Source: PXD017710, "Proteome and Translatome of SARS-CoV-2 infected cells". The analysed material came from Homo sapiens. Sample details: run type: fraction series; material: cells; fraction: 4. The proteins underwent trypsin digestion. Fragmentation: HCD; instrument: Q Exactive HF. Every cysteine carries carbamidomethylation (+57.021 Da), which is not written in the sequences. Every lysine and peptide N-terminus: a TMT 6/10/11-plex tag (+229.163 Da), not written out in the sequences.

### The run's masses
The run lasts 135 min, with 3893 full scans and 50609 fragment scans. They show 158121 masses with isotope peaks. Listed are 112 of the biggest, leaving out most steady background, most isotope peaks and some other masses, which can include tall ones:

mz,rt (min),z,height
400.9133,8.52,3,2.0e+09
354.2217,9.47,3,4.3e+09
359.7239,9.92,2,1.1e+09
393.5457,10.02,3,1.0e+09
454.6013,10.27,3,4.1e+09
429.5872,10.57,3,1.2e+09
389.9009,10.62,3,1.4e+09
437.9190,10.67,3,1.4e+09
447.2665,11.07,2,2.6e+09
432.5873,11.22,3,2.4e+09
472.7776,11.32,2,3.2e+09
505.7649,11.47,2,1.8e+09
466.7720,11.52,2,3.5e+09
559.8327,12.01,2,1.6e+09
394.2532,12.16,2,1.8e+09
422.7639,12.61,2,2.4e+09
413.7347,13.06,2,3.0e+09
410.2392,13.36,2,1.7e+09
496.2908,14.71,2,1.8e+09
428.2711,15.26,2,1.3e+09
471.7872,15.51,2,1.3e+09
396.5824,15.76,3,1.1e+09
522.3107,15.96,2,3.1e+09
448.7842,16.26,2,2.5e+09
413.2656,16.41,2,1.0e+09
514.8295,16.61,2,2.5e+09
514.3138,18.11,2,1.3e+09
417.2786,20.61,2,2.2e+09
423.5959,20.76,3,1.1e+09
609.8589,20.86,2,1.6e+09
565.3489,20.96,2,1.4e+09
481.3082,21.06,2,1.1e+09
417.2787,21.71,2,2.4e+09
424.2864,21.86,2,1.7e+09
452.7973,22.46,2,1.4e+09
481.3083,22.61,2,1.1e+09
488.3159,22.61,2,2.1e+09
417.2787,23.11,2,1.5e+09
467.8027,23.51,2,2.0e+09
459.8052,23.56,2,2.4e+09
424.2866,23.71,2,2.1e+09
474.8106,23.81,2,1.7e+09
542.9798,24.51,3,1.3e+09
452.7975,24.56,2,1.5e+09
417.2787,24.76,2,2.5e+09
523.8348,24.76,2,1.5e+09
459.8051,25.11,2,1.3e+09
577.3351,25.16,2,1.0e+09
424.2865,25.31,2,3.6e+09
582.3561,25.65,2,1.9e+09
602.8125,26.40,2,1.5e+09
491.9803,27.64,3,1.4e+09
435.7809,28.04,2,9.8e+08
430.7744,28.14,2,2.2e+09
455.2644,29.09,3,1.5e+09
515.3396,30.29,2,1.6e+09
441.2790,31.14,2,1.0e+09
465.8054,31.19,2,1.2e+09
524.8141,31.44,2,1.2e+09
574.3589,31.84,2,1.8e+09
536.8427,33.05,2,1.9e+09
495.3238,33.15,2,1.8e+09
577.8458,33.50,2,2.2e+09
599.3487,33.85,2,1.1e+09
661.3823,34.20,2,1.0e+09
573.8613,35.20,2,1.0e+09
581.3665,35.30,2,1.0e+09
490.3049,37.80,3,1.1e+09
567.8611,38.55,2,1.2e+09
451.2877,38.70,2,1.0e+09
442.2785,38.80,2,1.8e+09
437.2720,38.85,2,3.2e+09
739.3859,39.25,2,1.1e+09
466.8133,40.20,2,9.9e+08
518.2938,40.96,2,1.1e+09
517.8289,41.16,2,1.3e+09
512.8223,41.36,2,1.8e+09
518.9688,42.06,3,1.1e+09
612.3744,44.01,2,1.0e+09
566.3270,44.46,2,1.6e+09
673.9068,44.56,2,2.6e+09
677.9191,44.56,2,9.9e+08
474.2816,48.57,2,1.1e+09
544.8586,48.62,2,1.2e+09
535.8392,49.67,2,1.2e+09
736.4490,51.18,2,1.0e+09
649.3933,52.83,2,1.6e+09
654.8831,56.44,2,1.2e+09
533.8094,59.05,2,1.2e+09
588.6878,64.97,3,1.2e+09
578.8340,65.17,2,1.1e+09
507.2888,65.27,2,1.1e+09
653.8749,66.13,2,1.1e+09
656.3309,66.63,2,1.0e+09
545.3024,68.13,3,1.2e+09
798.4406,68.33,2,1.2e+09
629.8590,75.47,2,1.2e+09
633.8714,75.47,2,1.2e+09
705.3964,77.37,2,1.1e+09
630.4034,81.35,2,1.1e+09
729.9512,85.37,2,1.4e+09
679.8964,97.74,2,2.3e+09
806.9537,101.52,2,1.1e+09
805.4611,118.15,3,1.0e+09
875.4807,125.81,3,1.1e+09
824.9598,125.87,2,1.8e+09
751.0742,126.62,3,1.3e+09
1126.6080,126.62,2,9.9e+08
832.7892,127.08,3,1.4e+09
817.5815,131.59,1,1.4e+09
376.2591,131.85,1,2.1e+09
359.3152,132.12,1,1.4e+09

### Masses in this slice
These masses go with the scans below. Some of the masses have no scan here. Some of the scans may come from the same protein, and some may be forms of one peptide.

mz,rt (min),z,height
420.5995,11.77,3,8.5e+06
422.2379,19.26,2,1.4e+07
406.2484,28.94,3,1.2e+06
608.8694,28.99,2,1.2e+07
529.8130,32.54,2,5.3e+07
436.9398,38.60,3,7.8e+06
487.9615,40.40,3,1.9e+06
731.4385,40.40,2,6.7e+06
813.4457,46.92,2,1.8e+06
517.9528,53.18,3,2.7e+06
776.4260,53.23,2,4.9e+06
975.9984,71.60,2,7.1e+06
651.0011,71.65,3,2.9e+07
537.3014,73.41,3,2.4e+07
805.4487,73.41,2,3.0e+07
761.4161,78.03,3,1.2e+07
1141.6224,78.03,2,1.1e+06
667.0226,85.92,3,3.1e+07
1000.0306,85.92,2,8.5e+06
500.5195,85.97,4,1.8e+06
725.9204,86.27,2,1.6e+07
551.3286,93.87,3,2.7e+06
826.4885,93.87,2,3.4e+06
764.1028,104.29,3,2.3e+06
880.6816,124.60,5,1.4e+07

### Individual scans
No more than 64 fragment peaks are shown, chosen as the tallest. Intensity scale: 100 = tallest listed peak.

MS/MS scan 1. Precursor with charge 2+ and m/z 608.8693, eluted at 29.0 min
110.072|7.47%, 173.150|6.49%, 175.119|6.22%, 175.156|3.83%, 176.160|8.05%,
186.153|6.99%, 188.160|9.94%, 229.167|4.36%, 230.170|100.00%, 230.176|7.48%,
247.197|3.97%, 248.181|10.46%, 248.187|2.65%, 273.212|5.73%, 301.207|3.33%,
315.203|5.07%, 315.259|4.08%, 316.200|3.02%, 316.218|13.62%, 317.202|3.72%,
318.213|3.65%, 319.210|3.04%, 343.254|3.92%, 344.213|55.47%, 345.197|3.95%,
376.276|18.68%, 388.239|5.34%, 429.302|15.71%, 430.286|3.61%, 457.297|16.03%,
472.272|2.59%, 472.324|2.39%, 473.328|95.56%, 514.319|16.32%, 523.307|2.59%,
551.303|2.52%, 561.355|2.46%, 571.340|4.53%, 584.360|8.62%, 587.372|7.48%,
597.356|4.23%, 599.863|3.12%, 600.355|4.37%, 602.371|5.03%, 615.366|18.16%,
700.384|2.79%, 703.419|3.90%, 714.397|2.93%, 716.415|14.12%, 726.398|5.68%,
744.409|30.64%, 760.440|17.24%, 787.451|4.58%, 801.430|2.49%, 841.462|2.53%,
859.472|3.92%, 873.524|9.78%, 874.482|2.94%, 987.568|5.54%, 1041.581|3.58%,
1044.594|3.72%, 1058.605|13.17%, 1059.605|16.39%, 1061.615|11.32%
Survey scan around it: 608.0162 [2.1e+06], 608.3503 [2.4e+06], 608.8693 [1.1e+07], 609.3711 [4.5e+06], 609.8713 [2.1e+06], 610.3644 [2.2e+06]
Potential peptides:
1. NLGTEPK (confidence 99%)
Protein: DNA repair protein XRCC4 (XRCC4, Q13426)
Peak labels: 230.170 -> cleaved tag | 316.218 -> a1 | 344.213 -> b1 | 376.276 -> y1 | 429.302 -> a2 | 457.297 -> b2 | 473.328 -> y2 | 514.319 -> b3 | 584.360 -> y3-H2O | 587.372 -> a4 | 597.356 -> b4-H2O | 599.863 -> parent-H2O 2+ | 600.355 -> parent-NH3 2+ | 602.371 -> y3 | 615.366 -> b4 | 703.419 -> y4 | 716.415 -> a5 | 726.398 -> b5-H2O | 744.409 -> b5 | 760.440 -> y5 | 841.462 -> b6 | 873.524 -> y6

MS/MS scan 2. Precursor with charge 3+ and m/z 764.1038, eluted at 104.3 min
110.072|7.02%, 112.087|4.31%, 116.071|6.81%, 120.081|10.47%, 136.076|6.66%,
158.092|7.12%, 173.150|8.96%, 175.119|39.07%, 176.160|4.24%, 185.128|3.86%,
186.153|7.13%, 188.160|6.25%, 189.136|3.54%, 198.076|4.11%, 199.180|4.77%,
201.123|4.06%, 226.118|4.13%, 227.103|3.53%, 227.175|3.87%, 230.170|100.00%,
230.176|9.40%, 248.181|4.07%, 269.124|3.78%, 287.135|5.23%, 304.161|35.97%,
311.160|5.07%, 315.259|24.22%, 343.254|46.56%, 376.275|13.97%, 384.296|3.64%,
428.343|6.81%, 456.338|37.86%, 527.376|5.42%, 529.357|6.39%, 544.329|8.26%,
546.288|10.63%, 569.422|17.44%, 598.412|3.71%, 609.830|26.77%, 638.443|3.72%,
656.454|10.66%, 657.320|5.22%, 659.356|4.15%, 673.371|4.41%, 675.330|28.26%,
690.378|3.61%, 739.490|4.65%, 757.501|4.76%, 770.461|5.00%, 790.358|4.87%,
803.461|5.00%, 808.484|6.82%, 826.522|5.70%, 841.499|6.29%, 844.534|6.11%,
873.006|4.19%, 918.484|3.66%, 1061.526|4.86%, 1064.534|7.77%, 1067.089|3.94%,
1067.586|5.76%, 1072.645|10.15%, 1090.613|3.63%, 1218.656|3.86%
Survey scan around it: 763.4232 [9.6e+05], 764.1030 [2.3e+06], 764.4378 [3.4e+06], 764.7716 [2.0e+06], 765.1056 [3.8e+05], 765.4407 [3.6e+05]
Potential peptides:
1. LLLSTSLDAKDELEER (confidence 99%)
Protein: Integrator complex subunit 3 (INTS3, Q68E01)
Peak labels: 112.087 -> R-NH3 immonium | 158.092 -> y1-NH3 | 175.119 -> y1 | 199.180 -> int(LL-CO) | 201.123 -> int(LS) | 227.175 -> int(LL) | 230.170 -> cleaved tag | 287.135 -> y2-NH3 | 304.161 -> y2 | 315.259 -> a1 | 343.254 -> b1 | 428.343 -> a2 | 456.338 -> b2 | 544.329 -> int(DAK) | 546.288 -> y4 | 569.422 -> b3 | 609.830 -> y8 2+ | 638.443 -> b4-H2O | 656.454 -> b4 | 657.320 -> y5-H2O | 659.356 -> int(DAKD) | 673.371 -> int(AKDE) | 675.330 -> y5 | 739.490 -> b5-H2O | 757.501 -> b5 | 790.358 -> y6 | 808.484 -> b11 2+ | 826.522 -> b6-H2O | 844.534 -> b6 | 873.006 -> b12 2+ | 1072.645 -> b8 | 1218.656 -> y8

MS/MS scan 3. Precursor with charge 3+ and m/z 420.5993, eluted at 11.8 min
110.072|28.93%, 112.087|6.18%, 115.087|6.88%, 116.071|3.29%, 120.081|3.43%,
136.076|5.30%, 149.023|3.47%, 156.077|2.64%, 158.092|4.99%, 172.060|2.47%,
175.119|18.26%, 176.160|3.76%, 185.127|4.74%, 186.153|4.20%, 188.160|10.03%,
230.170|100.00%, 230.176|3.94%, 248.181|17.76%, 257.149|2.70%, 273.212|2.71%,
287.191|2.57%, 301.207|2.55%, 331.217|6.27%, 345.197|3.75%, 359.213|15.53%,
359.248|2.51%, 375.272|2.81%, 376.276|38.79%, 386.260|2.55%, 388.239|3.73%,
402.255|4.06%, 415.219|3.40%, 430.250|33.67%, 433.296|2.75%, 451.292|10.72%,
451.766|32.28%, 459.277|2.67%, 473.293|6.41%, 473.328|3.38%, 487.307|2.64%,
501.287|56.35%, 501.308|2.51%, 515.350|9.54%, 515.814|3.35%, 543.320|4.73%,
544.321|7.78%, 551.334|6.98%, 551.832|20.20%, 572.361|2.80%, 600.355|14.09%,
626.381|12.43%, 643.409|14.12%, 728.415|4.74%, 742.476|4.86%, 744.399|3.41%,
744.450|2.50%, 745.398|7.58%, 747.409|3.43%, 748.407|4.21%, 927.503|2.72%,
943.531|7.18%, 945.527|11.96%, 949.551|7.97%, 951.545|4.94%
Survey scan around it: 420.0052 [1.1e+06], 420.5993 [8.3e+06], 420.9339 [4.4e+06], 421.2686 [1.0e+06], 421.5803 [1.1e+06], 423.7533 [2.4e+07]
Potential peptides:
1. EAAVQRK (confidence 99%)
Protein: Protein Niban 2 (NIBAN2, Q96TA1)
Peak labels: 112.087 -> R-NH3 immonium | 230.170 -> cleaved tag | 331.217 -> a1 | 359.213 -> b1 | 359.248 -> y1-NH3 | 376.276 -> y1 | 402.255 -> a2 | 430.250 -> b2 | 451.292 -> y6 2+ | 473.293 -> a3 | 501.287 -> b3 | 515.350 -> y2-NH3 | 572.361 -> a4 | 600.355 -> b4 | 643.409 -> y3-NH3 | 728.415 -> b5 | 742.476 -> y4-NH3

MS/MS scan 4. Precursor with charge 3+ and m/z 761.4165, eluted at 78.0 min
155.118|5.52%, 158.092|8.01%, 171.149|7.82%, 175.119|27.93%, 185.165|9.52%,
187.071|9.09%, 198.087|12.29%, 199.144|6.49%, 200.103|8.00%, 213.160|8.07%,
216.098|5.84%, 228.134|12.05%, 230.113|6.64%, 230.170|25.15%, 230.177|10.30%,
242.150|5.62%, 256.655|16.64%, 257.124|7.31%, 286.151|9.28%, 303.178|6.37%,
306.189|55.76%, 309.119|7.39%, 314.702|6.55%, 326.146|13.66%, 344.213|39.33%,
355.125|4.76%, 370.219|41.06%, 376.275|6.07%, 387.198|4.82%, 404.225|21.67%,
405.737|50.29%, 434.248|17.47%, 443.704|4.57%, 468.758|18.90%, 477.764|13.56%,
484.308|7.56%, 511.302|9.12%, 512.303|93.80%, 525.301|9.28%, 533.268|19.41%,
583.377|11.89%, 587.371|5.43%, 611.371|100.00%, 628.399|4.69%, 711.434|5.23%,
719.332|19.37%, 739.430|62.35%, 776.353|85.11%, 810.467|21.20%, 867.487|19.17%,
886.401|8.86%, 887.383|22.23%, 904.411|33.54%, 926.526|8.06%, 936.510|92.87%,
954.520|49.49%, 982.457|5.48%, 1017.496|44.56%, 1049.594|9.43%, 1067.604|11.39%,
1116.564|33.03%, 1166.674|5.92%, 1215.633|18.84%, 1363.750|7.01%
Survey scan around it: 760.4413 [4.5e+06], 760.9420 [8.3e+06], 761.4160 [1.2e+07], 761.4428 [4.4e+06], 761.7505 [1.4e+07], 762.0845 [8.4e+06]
Potential peptides:
1. NPAVQAGSIVVLQGGEETQR (confidence 99%)
Protein: Xaa-Pro dipeptidase (PEPD, P12955)
Peak labels: 158.092 -> y1-NH3 | 171.149 -> int(VV-CO) | 175.119 -> y1 | 185.165 -> int(IV-CO) | 187.071 -> int(GE) | 198.087 -> int(AGS-H2O) | 199.144 -> int(VV) | 200.103 -> int(QA) | 213.160 -> int(IV) | 216.098 -> int(AGS) | 228.134 -> int(VQ) | 230.113 -> int(TQ) | 230.170 -> cleaved tag | 242.150 -> int(LQ) | 257.124 -> int(QAG) | 286.151 -> y2-NH3 | 303.178 -> y2 | 344.213 -> b1 | 387.198 -> y3-NH3 | 404.225 -> y3 | 443.704 -> y8-H2O 2+ | 484.308 -> a3 | 512.303 -> b3 | 533.268 -> y4 | 583.377 -> a4 | 611.371 -> b4 | 711.434 -> a5 | 719.332 -> y6 | 739.430 -> b5 | 776.353 -> y7 | 810.467 -> b6 | 867.487 -> b7 | 886.401 -> y8-H2O | 887.383 -> y8-NH3 | 904.411 -> y8 | 926.526 -> a8 | 936.510 -> b8-H2O | 954.520 -> b8 | 1017.496 -> y9 | 1049.594 -> b9-H2O | 1067.604 -> b9 | 1116.564 -> y10 | 1166.674 -> b10 | 1215.633 -> y11

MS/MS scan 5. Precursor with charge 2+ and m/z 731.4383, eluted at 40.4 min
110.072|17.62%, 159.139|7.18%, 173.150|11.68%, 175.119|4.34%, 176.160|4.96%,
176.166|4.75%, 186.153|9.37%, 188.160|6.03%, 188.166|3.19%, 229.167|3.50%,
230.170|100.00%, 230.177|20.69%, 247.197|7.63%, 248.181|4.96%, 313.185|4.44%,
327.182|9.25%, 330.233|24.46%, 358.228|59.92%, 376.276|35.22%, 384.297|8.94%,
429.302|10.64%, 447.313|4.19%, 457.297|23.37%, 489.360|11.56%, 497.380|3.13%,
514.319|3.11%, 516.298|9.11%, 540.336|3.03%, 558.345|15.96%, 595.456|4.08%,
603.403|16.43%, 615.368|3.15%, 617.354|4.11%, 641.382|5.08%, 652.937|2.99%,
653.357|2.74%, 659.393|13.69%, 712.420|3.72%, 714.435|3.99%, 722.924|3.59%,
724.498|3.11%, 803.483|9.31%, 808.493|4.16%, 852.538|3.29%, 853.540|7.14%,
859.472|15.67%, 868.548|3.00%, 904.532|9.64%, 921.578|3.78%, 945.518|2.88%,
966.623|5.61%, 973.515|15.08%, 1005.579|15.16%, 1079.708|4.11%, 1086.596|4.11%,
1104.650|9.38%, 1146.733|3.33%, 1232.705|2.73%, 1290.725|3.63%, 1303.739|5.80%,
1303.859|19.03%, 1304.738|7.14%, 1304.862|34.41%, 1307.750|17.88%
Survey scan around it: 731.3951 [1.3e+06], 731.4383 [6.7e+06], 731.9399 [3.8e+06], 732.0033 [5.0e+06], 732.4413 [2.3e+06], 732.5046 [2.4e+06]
Potential peptides:
1. QVTTAENLK (confidence 99%)
Protein: Origin recognition complex subunit 5 (ORC5, O43913)
Peak labels: 230.170 -> cleaved tag | 330.233 -> a1 | 358.228 -> b1 | 376.276 -> y1 | 429.302 -> a2 | 457.297 -> b2 | 489.360 -> y2 | 540.336 -> b3-H2O | 558.345 -> b3 | 603.403 -> y3 | 641.382 -> b4-H2O | 659.393 -> b4 | 712.420 -> b5-H2O | 714.435 -> y4-H2O | 722.924 -> parent-NH3 2+ | 803.483 -> y5 | 859.472 -> b6 | 904.532 -> y6 | 945.518 -> a7 | 973.515 -> b7 | 1005.579 -> y7 | 1086.596 -> b8 | 1104.650 -> y8

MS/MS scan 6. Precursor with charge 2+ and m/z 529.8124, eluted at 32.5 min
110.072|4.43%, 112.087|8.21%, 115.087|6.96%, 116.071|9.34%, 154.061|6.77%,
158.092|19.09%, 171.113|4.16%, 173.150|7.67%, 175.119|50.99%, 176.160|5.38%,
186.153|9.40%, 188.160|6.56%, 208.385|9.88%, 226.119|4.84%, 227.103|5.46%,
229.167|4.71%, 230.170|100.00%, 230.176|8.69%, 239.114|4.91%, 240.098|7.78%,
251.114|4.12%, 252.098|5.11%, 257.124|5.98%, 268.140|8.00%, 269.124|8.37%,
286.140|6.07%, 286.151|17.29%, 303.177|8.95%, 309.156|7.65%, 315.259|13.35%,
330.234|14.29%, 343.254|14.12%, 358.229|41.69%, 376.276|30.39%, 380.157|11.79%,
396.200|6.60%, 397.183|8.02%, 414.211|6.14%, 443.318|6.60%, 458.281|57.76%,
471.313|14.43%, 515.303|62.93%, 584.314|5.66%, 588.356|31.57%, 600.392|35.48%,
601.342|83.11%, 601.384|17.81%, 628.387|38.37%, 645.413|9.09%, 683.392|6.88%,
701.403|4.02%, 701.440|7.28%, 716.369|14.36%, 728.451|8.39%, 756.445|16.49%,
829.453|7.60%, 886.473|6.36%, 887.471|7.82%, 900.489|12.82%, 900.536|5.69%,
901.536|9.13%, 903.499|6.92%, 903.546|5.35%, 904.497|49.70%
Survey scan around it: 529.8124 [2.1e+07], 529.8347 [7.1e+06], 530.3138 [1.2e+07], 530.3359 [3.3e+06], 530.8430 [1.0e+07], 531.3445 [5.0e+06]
Potential peptides:
1. LDGLQQR (confidence 99%)
Protein: Protein Niban 2 (NIBAN2, Q96TA1)
Peak labels: 112.087 -> R-NH3 immonium | 158.092 -> y1-NH3 | 175.119 -> y1 | 230.170 -> cleaved tag | 286.140 -> int(DGL) | 286.151 -> y2-NH3 | 303.177 -> y2 | 315.259 -> a1 | 343.254 -> b1 | 414.211 -> y3-NH3 | 458.281 -> b2 | 515.303 -> b3 | 584.314 -> y5-NH3 | 600.392 -> a4 | 601.342 -> y5 | 628.387 -> b4 | 716.369 -> y6 | 728.451 -> a5 | 756.445 -> b5

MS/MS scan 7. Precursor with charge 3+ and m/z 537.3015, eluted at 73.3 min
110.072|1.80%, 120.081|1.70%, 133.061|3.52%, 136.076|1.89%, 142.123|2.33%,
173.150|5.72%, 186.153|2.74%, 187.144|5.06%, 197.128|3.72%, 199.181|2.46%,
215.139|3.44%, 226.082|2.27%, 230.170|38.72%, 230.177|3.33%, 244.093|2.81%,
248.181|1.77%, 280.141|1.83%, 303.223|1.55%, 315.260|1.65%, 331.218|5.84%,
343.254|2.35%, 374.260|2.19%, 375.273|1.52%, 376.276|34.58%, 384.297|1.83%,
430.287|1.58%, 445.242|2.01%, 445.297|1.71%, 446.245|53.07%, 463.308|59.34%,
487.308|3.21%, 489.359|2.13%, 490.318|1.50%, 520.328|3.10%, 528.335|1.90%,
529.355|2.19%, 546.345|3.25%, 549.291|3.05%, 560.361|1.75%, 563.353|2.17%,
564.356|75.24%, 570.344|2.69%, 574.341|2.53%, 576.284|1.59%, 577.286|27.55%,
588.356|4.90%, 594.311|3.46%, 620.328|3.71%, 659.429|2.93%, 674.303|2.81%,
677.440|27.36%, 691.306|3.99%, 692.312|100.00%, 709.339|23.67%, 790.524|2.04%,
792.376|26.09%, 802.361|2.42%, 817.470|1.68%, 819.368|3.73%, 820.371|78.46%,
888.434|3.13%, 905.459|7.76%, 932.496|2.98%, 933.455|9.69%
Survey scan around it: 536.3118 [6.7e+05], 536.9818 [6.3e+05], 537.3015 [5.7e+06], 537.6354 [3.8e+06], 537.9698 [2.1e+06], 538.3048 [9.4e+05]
Potential peptides:
1. TDMDQIITSK (confidence 99%)
Protein: Protein Niban 2 (NIBAN2, Q96TA1)
Peak labels: 187.144 -> int(IT-CO) | 197.128 -> int(IT-H2O) | 215.139 -> int(IT) | 230.170 -> cleaved tag | 244.093 -> int(DQ) | 303.223 -> a1 | 331.218 -> b1 | 376.276 -> y1 | 445.297 -> y2-H2O | 446.245 -> b2 | 463.308 -> y2 | 546.345 -> y3-H2O | 549.291 -> a3 | 564.356 -> y3 | 577.286 -> b3 | 659.429 -> y4-H2O | 674.303 -> b4-H2O | 677.440 -> y4 | 692.312 -> b4 | 790.524 -> y5 | 792.376 -> a5 | 802.361 -> b5-H2O | 820.371 -> b5 | 905.459 -> a6 | 933.455 -> b6

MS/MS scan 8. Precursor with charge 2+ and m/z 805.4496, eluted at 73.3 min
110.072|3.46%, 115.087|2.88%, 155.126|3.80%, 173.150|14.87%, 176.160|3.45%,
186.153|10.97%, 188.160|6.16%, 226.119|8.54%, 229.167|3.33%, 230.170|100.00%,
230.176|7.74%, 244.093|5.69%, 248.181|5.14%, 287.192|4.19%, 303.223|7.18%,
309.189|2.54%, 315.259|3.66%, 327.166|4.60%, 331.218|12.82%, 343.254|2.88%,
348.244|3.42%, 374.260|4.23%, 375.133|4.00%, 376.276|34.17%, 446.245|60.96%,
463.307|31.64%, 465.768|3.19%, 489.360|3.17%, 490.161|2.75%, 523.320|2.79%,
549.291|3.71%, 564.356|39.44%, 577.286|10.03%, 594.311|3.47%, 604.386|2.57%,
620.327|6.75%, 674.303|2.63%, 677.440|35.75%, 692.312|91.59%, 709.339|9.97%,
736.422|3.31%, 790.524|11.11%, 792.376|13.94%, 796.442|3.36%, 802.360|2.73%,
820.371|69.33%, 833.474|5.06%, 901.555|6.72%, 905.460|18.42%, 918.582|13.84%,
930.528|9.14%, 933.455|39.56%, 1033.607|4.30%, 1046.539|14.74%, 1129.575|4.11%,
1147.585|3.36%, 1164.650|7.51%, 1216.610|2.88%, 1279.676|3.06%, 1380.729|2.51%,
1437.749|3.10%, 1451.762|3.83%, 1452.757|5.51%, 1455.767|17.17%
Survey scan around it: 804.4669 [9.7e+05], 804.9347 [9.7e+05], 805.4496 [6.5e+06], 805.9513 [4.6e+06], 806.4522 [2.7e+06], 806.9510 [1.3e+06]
The same neutral mass as scan 7, at another charge and at about the same time. The peaks in common include that scan's b4, b5, b6, y1, y2, y3, y4 and y5.
Potential peptides:
1. TDMDQIITSK (confidence 99%)
Protein: Protein Niban 2 (NIBAN2, Q96TA1)
Peak labels: 230.170 -> cleaved tag | 244.093 -> int(DQ) | 303.223 -> a1 | 331.218 -> b1 | 375.133 -> int(MDQ) | 376.276 -> y1 | 446.245 -> b2 | 463.307 -> y2 | 490.161 -> int(DMDQ) | 549.291 -> a3 | 564.356 -> y3 | 577.286 -> b3 | 674.303 -> b4-H2O | 677.440 -> y4 | 692.312 -> b4 | 790.524 -> y5 | 792.376 -> a5 | 796.442 -> parent-H2O 2+ | 802.360 -> b5-H2O | 820.371 -> b5 | 901.555 -> y6-NH3 | 905.460 -> a6 | 918.582 -> y6 | 933.455 -> b6 | 1033.607 -> y7 | 1046.539 -> b7 | 1129.575 -> b8-H2O | 1147.585 -> b8 | 1164.650 -> y8 | 1216.610 -> b9-H2O | 1279.676 -> y9

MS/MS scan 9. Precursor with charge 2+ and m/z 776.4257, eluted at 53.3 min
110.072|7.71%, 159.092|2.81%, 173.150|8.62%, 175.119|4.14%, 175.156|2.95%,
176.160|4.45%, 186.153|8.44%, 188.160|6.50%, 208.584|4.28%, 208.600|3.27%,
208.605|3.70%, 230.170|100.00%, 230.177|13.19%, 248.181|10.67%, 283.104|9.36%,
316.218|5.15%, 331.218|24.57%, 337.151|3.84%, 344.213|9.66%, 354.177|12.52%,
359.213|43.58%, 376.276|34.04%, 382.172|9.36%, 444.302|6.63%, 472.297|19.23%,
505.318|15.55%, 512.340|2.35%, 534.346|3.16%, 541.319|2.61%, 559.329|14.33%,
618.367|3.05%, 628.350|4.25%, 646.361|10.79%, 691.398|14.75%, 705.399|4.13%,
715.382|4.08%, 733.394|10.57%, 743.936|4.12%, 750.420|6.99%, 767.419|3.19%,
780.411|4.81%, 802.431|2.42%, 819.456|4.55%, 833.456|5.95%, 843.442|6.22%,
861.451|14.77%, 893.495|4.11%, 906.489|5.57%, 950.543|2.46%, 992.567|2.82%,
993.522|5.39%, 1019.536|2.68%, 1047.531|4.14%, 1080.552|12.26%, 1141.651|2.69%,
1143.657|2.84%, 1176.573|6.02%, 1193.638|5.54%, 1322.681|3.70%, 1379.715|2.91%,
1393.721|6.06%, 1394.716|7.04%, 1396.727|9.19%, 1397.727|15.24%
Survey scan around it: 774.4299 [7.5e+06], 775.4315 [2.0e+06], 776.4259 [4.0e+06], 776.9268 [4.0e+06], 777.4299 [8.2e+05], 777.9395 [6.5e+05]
Potential peptides:
1. EISSSQWEK (confidence 99%)
Protein: Origin recognition complex subunit 5 (ORC5, O43913)
Peak labels: 159.092 -> W immonium | 230.170 -> cleaved tag | 331.218 -> a1 | 359.213 -> b1 | 376.276 -> y1 | 444.302 -> a2 | 472.297 -> b2 | 505.318 -> y2 | 541.319 -> b3-H2O | 559.329 -> b3 | 618.367 -> a4 | 628.350 -> b4-H2O | 646.361 -> b4 | 691.398 -> y3 | 705.399 -> a5 | 715.382 -> b5-H2O | 733.394 -> b5 | 767.419 -> parent-H2O 2+ | 802.431 -> y4-NH3 | 819.456 -> y4 | 833.456 -> a6 | 843.442 -> b6-H2O | 861.451 -> b6 | 906.489 -> y5 | 993.522 -> y6 | 1019.536 -> a7 | 1047.531 -> b7 | 1080.552 -> y7 | 1176.573 -> b8 | 1193.638 -> y8

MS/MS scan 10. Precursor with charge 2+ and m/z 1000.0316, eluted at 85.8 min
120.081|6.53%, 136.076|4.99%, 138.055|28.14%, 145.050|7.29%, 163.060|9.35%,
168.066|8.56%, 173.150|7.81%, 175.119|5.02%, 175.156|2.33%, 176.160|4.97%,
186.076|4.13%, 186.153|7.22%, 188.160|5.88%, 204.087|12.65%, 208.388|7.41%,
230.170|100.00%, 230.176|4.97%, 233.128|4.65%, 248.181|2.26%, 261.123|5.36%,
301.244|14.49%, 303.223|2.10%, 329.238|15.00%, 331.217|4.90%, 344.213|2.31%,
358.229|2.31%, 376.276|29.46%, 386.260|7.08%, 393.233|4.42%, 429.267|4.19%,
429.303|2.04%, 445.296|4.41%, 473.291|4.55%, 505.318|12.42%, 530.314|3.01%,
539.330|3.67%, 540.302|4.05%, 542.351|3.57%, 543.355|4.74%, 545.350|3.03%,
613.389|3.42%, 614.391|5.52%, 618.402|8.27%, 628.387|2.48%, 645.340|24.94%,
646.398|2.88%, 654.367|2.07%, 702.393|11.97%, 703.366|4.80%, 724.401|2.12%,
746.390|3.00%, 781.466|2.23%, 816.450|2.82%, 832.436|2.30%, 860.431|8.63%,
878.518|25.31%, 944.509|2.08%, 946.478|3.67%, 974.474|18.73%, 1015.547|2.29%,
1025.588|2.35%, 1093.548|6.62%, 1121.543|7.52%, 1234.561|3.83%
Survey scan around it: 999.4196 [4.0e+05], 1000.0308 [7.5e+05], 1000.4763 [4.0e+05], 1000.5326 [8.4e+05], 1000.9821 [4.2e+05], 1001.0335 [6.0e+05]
Potential peptides:
1. VGSGDTNNFPYLEK (confidence 99%)
Protein: N-acetylneuraminate-9-phosphate synthase (NANS, Q9NR45)
Peak labels: 120.081 -> F immonium | 136.076 -> Y immonium | 230.170 -> cleaved tag | 301.244 -> a1 | 329.238 -> b1 | 376.276 -> y1 | 386.260 -> b2 | 445.296 -> a3 | 473.291 -> b3 | 505.318 -> y2 | 530.314 -> b4 | 618.402 -> y3 | 645.340 -> b5 | 746.390 -> b6 | 781.466 -> y4 | 832.436 -> a7 | 860.431 -> b7 | 878.518 -> y5 | 946.478 -> a8 | 974.474 -> b8 | 1025.588 -> y6 | 1093.548 -> a9 | 1121.543 -> b9

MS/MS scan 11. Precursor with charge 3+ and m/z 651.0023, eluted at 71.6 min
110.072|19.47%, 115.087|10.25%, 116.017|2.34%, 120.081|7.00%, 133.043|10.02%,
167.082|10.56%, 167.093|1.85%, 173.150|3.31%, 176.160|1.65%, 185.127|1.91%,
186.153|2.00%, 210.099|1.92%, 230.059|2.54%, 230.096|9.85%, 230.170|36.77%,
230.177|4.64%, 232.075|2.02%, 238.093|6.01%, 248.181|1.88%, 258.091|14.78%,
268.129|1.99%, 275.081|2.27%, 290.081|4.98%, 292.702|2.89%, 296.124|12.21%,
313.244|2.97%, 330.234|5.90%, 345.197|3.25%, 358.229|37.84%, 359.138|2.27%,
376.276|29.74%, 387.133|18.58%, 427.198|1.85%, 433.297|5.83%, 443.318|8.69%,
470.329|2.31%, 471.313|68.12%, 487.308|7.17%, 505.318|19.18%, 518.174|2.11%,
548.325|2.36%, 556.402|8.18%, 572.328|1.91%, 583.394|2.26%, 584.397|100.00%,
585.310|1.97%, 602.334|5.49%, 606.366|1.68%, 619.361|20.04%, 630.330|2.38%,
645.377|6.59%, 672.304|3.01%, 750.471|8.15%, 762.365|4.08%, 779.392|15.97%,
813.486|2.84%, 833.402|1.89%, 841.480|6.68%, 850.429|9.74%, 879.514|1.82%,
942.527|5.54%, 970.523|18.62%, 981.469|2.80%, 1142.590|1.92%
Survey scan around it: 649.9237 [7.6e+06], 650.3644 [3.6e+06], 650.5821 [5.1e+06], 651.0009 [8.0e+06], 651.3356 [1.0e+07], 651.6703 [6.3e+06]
Potential peptides:
1. QLLPCEMACNEK (confidence 99%)
Protein: N-acetylneuraminate-9-phosphate synthase (NANS, Q9NR45)
Peak labels: 133.043 -> C(cam) immonium | 230.096 -> int(PC-CO) | 230.170 -> cleaved tag | 232.075 -> int(AC) | 258.091 -> int(PC) | 275.081 -> int(CN) | 290.081 -> int(CE) | 330.234 -> a1 | 358.229 -> b1 | 376.276 -> y1 | 387.133 -> int(PCE) | 443.318 -> a2 | 471.313 -> b2 | 487.308 -> y2-H2O | 505.318 -> y2 | 518.174 -> int(PCEM) | 556.402 -> a3 | 584.397 -> b3 | 602.334 -> y3-NH3 | 619.361 -> y3 | 762.365 -> y4-NH3 | 779.392 -> y4 | 813.486 -> a5 | 833.402 -> y5-NH3 | 841.480 -> b5 | 850.429 -> y5 | 942.527 -> a6 | 970.523 -> b6 | 981.469 -> y6

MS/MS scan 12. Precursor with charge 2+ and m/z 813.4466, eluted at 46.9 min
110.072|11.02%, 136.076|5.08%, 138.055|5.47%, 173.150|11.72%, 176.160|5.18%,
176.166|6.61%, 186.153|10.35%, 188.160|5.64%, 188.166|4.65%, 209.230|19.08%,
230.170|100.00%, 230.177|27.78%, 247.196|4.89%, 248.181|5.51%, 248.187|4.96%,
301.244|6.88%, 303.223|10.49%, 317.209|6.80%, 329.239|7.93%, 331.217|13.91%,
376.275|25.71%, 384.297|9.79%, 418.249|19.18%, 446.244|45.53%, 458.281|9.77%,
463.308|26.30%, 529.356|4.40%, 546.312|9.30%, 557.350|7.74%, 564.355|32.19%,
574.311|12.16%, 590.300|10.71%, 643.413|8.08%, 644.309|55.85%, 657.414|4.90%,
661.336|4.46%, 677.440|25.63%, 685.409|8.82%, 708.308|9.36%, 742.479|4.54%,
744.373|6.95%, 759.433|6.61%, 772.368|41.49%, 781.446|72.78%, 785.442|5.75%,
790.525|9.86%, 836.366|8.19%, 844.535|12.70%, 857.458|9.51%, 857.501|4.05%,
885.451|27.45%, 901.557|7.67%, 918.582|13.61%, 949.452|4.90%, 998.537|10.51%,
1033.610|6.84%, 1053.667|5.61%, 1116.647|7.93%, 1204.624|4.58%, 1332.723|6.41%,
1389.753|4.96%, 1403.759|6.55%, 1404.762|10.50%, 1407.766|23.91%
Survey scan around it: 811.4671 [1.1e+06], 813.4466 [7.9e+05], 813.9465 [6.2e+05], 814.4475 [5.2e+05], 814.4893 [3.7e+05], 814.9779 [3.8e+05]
Against scan 8, this peptide measures about 15.99 Da heavier. Shared peaks include scan 8's b2, y1, y2, y3, y4, y5, y6 and y7. Shifted by that mass: that scan's b4 to 708.308, b5 to 836.366, b6 to 949.452.
Potential peptides:
1. TDM(ox)DQIITSK (confidence 99%)
Protein: Protein Niban 2 (NIBAN2, Q96TA1)
Peak labels: 230.170 -> cleaved tag | 303.223 -> a1 | 331.217 -> b1 | 376.275 -> y1 | 418.249 -> a2 | 446.244 -> b2 | 463.308 -> y2 | 564.355 -> y3 | 644.309 -> b4-CH4SO | 677.440 -> y4 | 708.308 -> b4 | 772.368 -> b5-CH4SO | 781.446 -> parent-CH4SO 2+ | 790.525 -> y5 | 836.366 -> b5 | 885.451 -> b6-CH4SO | 901.557 -> y6-NH3 | 918.582 -> y6 | 949.452 -> b6 | 998.537 -> b7-CH4SO | 1033.610 -> y7 | 1116.647 -> y8-CH4SO

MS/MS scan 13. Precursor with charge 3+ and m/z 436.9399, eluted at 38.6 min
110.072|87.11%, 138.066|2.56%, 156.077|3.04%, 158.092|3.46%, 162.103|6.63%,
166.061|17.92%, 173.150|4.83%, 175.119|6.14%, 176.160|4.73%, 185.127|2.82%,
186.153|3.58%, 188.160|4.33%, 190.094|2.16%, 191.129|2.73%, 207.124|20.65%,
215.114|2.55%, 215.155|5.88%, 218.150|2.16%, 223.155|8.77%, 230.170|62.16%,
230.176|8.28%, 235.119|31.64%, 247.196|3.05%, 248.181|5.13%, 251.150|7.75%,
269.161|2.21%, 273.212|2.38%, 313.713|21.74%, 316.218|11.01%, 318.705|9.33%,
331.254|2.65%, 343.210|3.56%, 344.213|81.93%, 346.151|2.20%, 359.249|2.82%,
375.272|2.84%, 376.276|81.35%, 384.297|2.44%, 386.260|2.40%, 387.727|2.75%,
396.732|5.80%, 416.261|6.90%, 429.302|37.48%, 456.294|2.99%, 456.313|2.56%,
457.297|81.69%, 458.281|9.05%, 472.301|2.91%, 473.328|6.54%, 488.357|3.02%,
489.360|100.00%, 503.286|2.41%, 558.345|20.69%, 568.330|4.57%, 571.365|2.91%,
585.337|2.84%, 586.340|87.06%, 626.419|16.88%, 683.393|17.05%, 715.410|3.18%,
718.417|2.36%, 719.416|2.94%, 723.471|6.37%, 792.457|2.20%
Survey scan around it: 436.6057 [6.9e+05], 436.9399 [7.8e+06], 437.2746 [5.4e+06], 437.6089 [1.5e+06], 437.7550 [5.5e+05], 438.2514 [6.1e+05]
Potential peptides:
1. NIEPHLK (confidence 99%)
Protein: Origin recognition complex subunit 5 (ORC5, O43913)
Peak labels: 110.072 -> H immonium | 207.124 -> int(PH-CO) | 223.155 -> int(HL-CO) | 230.170 -> cleaved tag | 235.119 -> int(PH) | 251.150 -> int(HL) | 313.713 -> y3 2+ | 316.218 -> a1 | 344.213 -> b1 | 359.249 -> y1-NH3 | 376.276 -> y1 | 429.302 -> a2 | 457.297 -> b2 | 489.360 -> y2 | 558.345 -> a3 | 568.330 -> b3-H2O | 586.340 -> b3 | 626.419 -> y3 | 683.393 -> b4 | 723.471 -> y4

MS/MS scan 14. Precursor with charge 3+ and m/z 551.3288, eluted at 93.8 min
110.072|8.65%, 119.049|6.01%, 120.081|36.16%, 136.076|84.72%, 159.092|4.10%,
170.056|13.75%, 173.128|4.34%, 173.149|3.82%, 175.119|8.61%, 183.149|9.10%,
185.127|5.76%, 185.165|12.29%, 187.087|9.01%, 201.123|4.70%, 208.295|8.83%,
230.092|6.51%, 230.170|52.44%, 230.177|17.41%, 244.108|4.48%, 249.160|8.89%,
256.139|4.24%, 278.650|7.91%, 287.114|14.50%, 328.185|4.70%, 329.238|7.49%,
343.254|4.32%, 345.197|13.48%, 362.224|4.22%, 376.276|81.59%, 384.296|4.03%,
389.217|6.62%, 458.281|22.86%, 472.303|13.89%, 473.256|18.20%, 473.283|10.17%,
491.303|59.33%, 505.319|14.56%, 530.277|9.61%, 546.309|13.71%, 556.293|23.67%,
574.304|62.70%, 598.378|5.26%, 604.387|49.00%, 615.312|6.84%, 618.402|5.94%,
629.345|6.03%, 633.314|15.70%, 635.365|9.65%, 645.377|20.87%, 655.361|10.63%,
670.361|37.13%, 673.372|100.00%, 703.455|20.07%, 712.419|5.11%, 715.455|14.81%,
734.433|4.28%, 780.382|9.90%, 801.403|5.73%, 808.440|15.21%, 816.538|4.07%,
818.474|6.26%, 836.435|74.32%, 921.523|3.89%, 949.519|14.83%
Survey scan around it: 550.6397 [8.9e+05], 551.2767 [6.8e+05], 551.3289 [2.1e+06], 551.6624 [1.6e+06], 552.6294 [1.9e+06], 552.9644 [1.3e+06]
Potential peptides:
1. DQTVYIVLDK (confidence 99%)
Protein: Origin recognition complex subunit 5 (ORC5, O43913)
Peak labels: 136.076 -> Y immonium | 173.128 -> int(TV-CO) | 201.123 -> int(TV) | 230.170 -> cleaved tag | 328.185 -> int(VLD) | 345.197 -> b1 | 376.276 -> y1 | 473.256 -> b2 | 491.303 -> y2 | 546.309 -> a3 | 556.293 -> b3-H2O | 574.304 -> b3 | 604.387 -> y3 | 645.377 -> a4 | 655.361 -> b4-H2O | 673.372 -> b4 | 703.455 -> y4 | 808.440 -> a5 | 816.538 -> y5 | 836.435 -> b5 | 921.523 -> a6 | 949.519 -> b6

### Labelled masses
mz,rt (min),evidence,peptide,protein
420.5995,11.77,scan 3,EAAVQRK,NIBAN2
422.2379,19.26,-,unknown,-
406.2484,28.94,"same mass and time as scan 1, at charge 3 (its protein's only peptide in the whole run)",NLGTEPK,XRCC4 (rests on one peptide)
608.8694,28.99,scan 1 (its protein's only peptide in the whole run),NLGTEPK,XRCC4 (rests on one peptide)
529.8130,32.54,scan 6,LDGLQQR,NIBAN2
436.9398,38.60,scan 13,NIEPHLK,ORC5
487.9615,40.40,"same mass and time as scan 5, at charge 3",QVTTAENLK,ORC5
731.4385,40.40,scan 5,QVTTAENLK,ORC5
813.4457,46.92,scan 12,TDM(ox)DQIITSK,NIBAN2
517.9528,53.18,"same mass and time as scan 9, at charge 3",EISSSQWEK,ORC5
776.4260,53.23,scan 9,EISSSQWEK,ORC5
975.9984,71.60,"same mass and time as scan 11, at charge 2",QLLPCEMACNEK,NANS
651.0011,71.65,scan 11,QLLPCEMACNEK,NANS
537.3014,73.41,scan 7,TDMDQIITSK,NIBAN2
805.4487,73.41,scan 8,TDMDQIITSK,NIBAN2
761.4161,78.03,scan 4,NPAVQAGSIVVLQGGEETQR,PEPD
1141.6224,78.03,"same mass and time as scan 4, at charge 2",NPAVQAGSIVVLQGGEETQR,PEPD
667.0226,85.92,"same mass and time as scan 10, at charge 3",VGSGDTNNFPYLEK,NANS
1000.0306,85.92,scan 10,VGSGDTNNFPYLEK,NANS
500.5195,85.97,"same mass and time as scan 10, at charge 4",VGSGDTNNFPYLEK,NANS
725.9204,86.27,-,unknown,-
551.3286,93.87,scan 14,DQTVYIVLDK,ORC5
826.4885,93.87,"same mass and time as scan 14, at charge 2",DQTVYIVLDK,ORC5
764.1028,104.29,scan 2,LLLSTSLDAKDELEER,INTS3
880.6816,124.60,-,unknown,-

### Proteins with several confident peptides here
- Scans 3, 6, 7, 8 and 12: 3 peptides of Protein Niban 2 (NIBAN2, Q96TA1). These scans cover residues 307-316, 414-420 and 555-561 of its 746 residues.
- Scans 5, 9, 13 and 14: 4 peptides of Origin recognition complex subunit 5 (ORC5, O43913). These scans cover residues 108-126, 256-262 and 272-280 of its 435 residues.
- Scans 10 and 11: 2 peptides of N-acetylneuraminate-9-phosphate synthase (NANS, Q9NR45). These scans cover residues 132-145 and 279-290 of its 359 residues.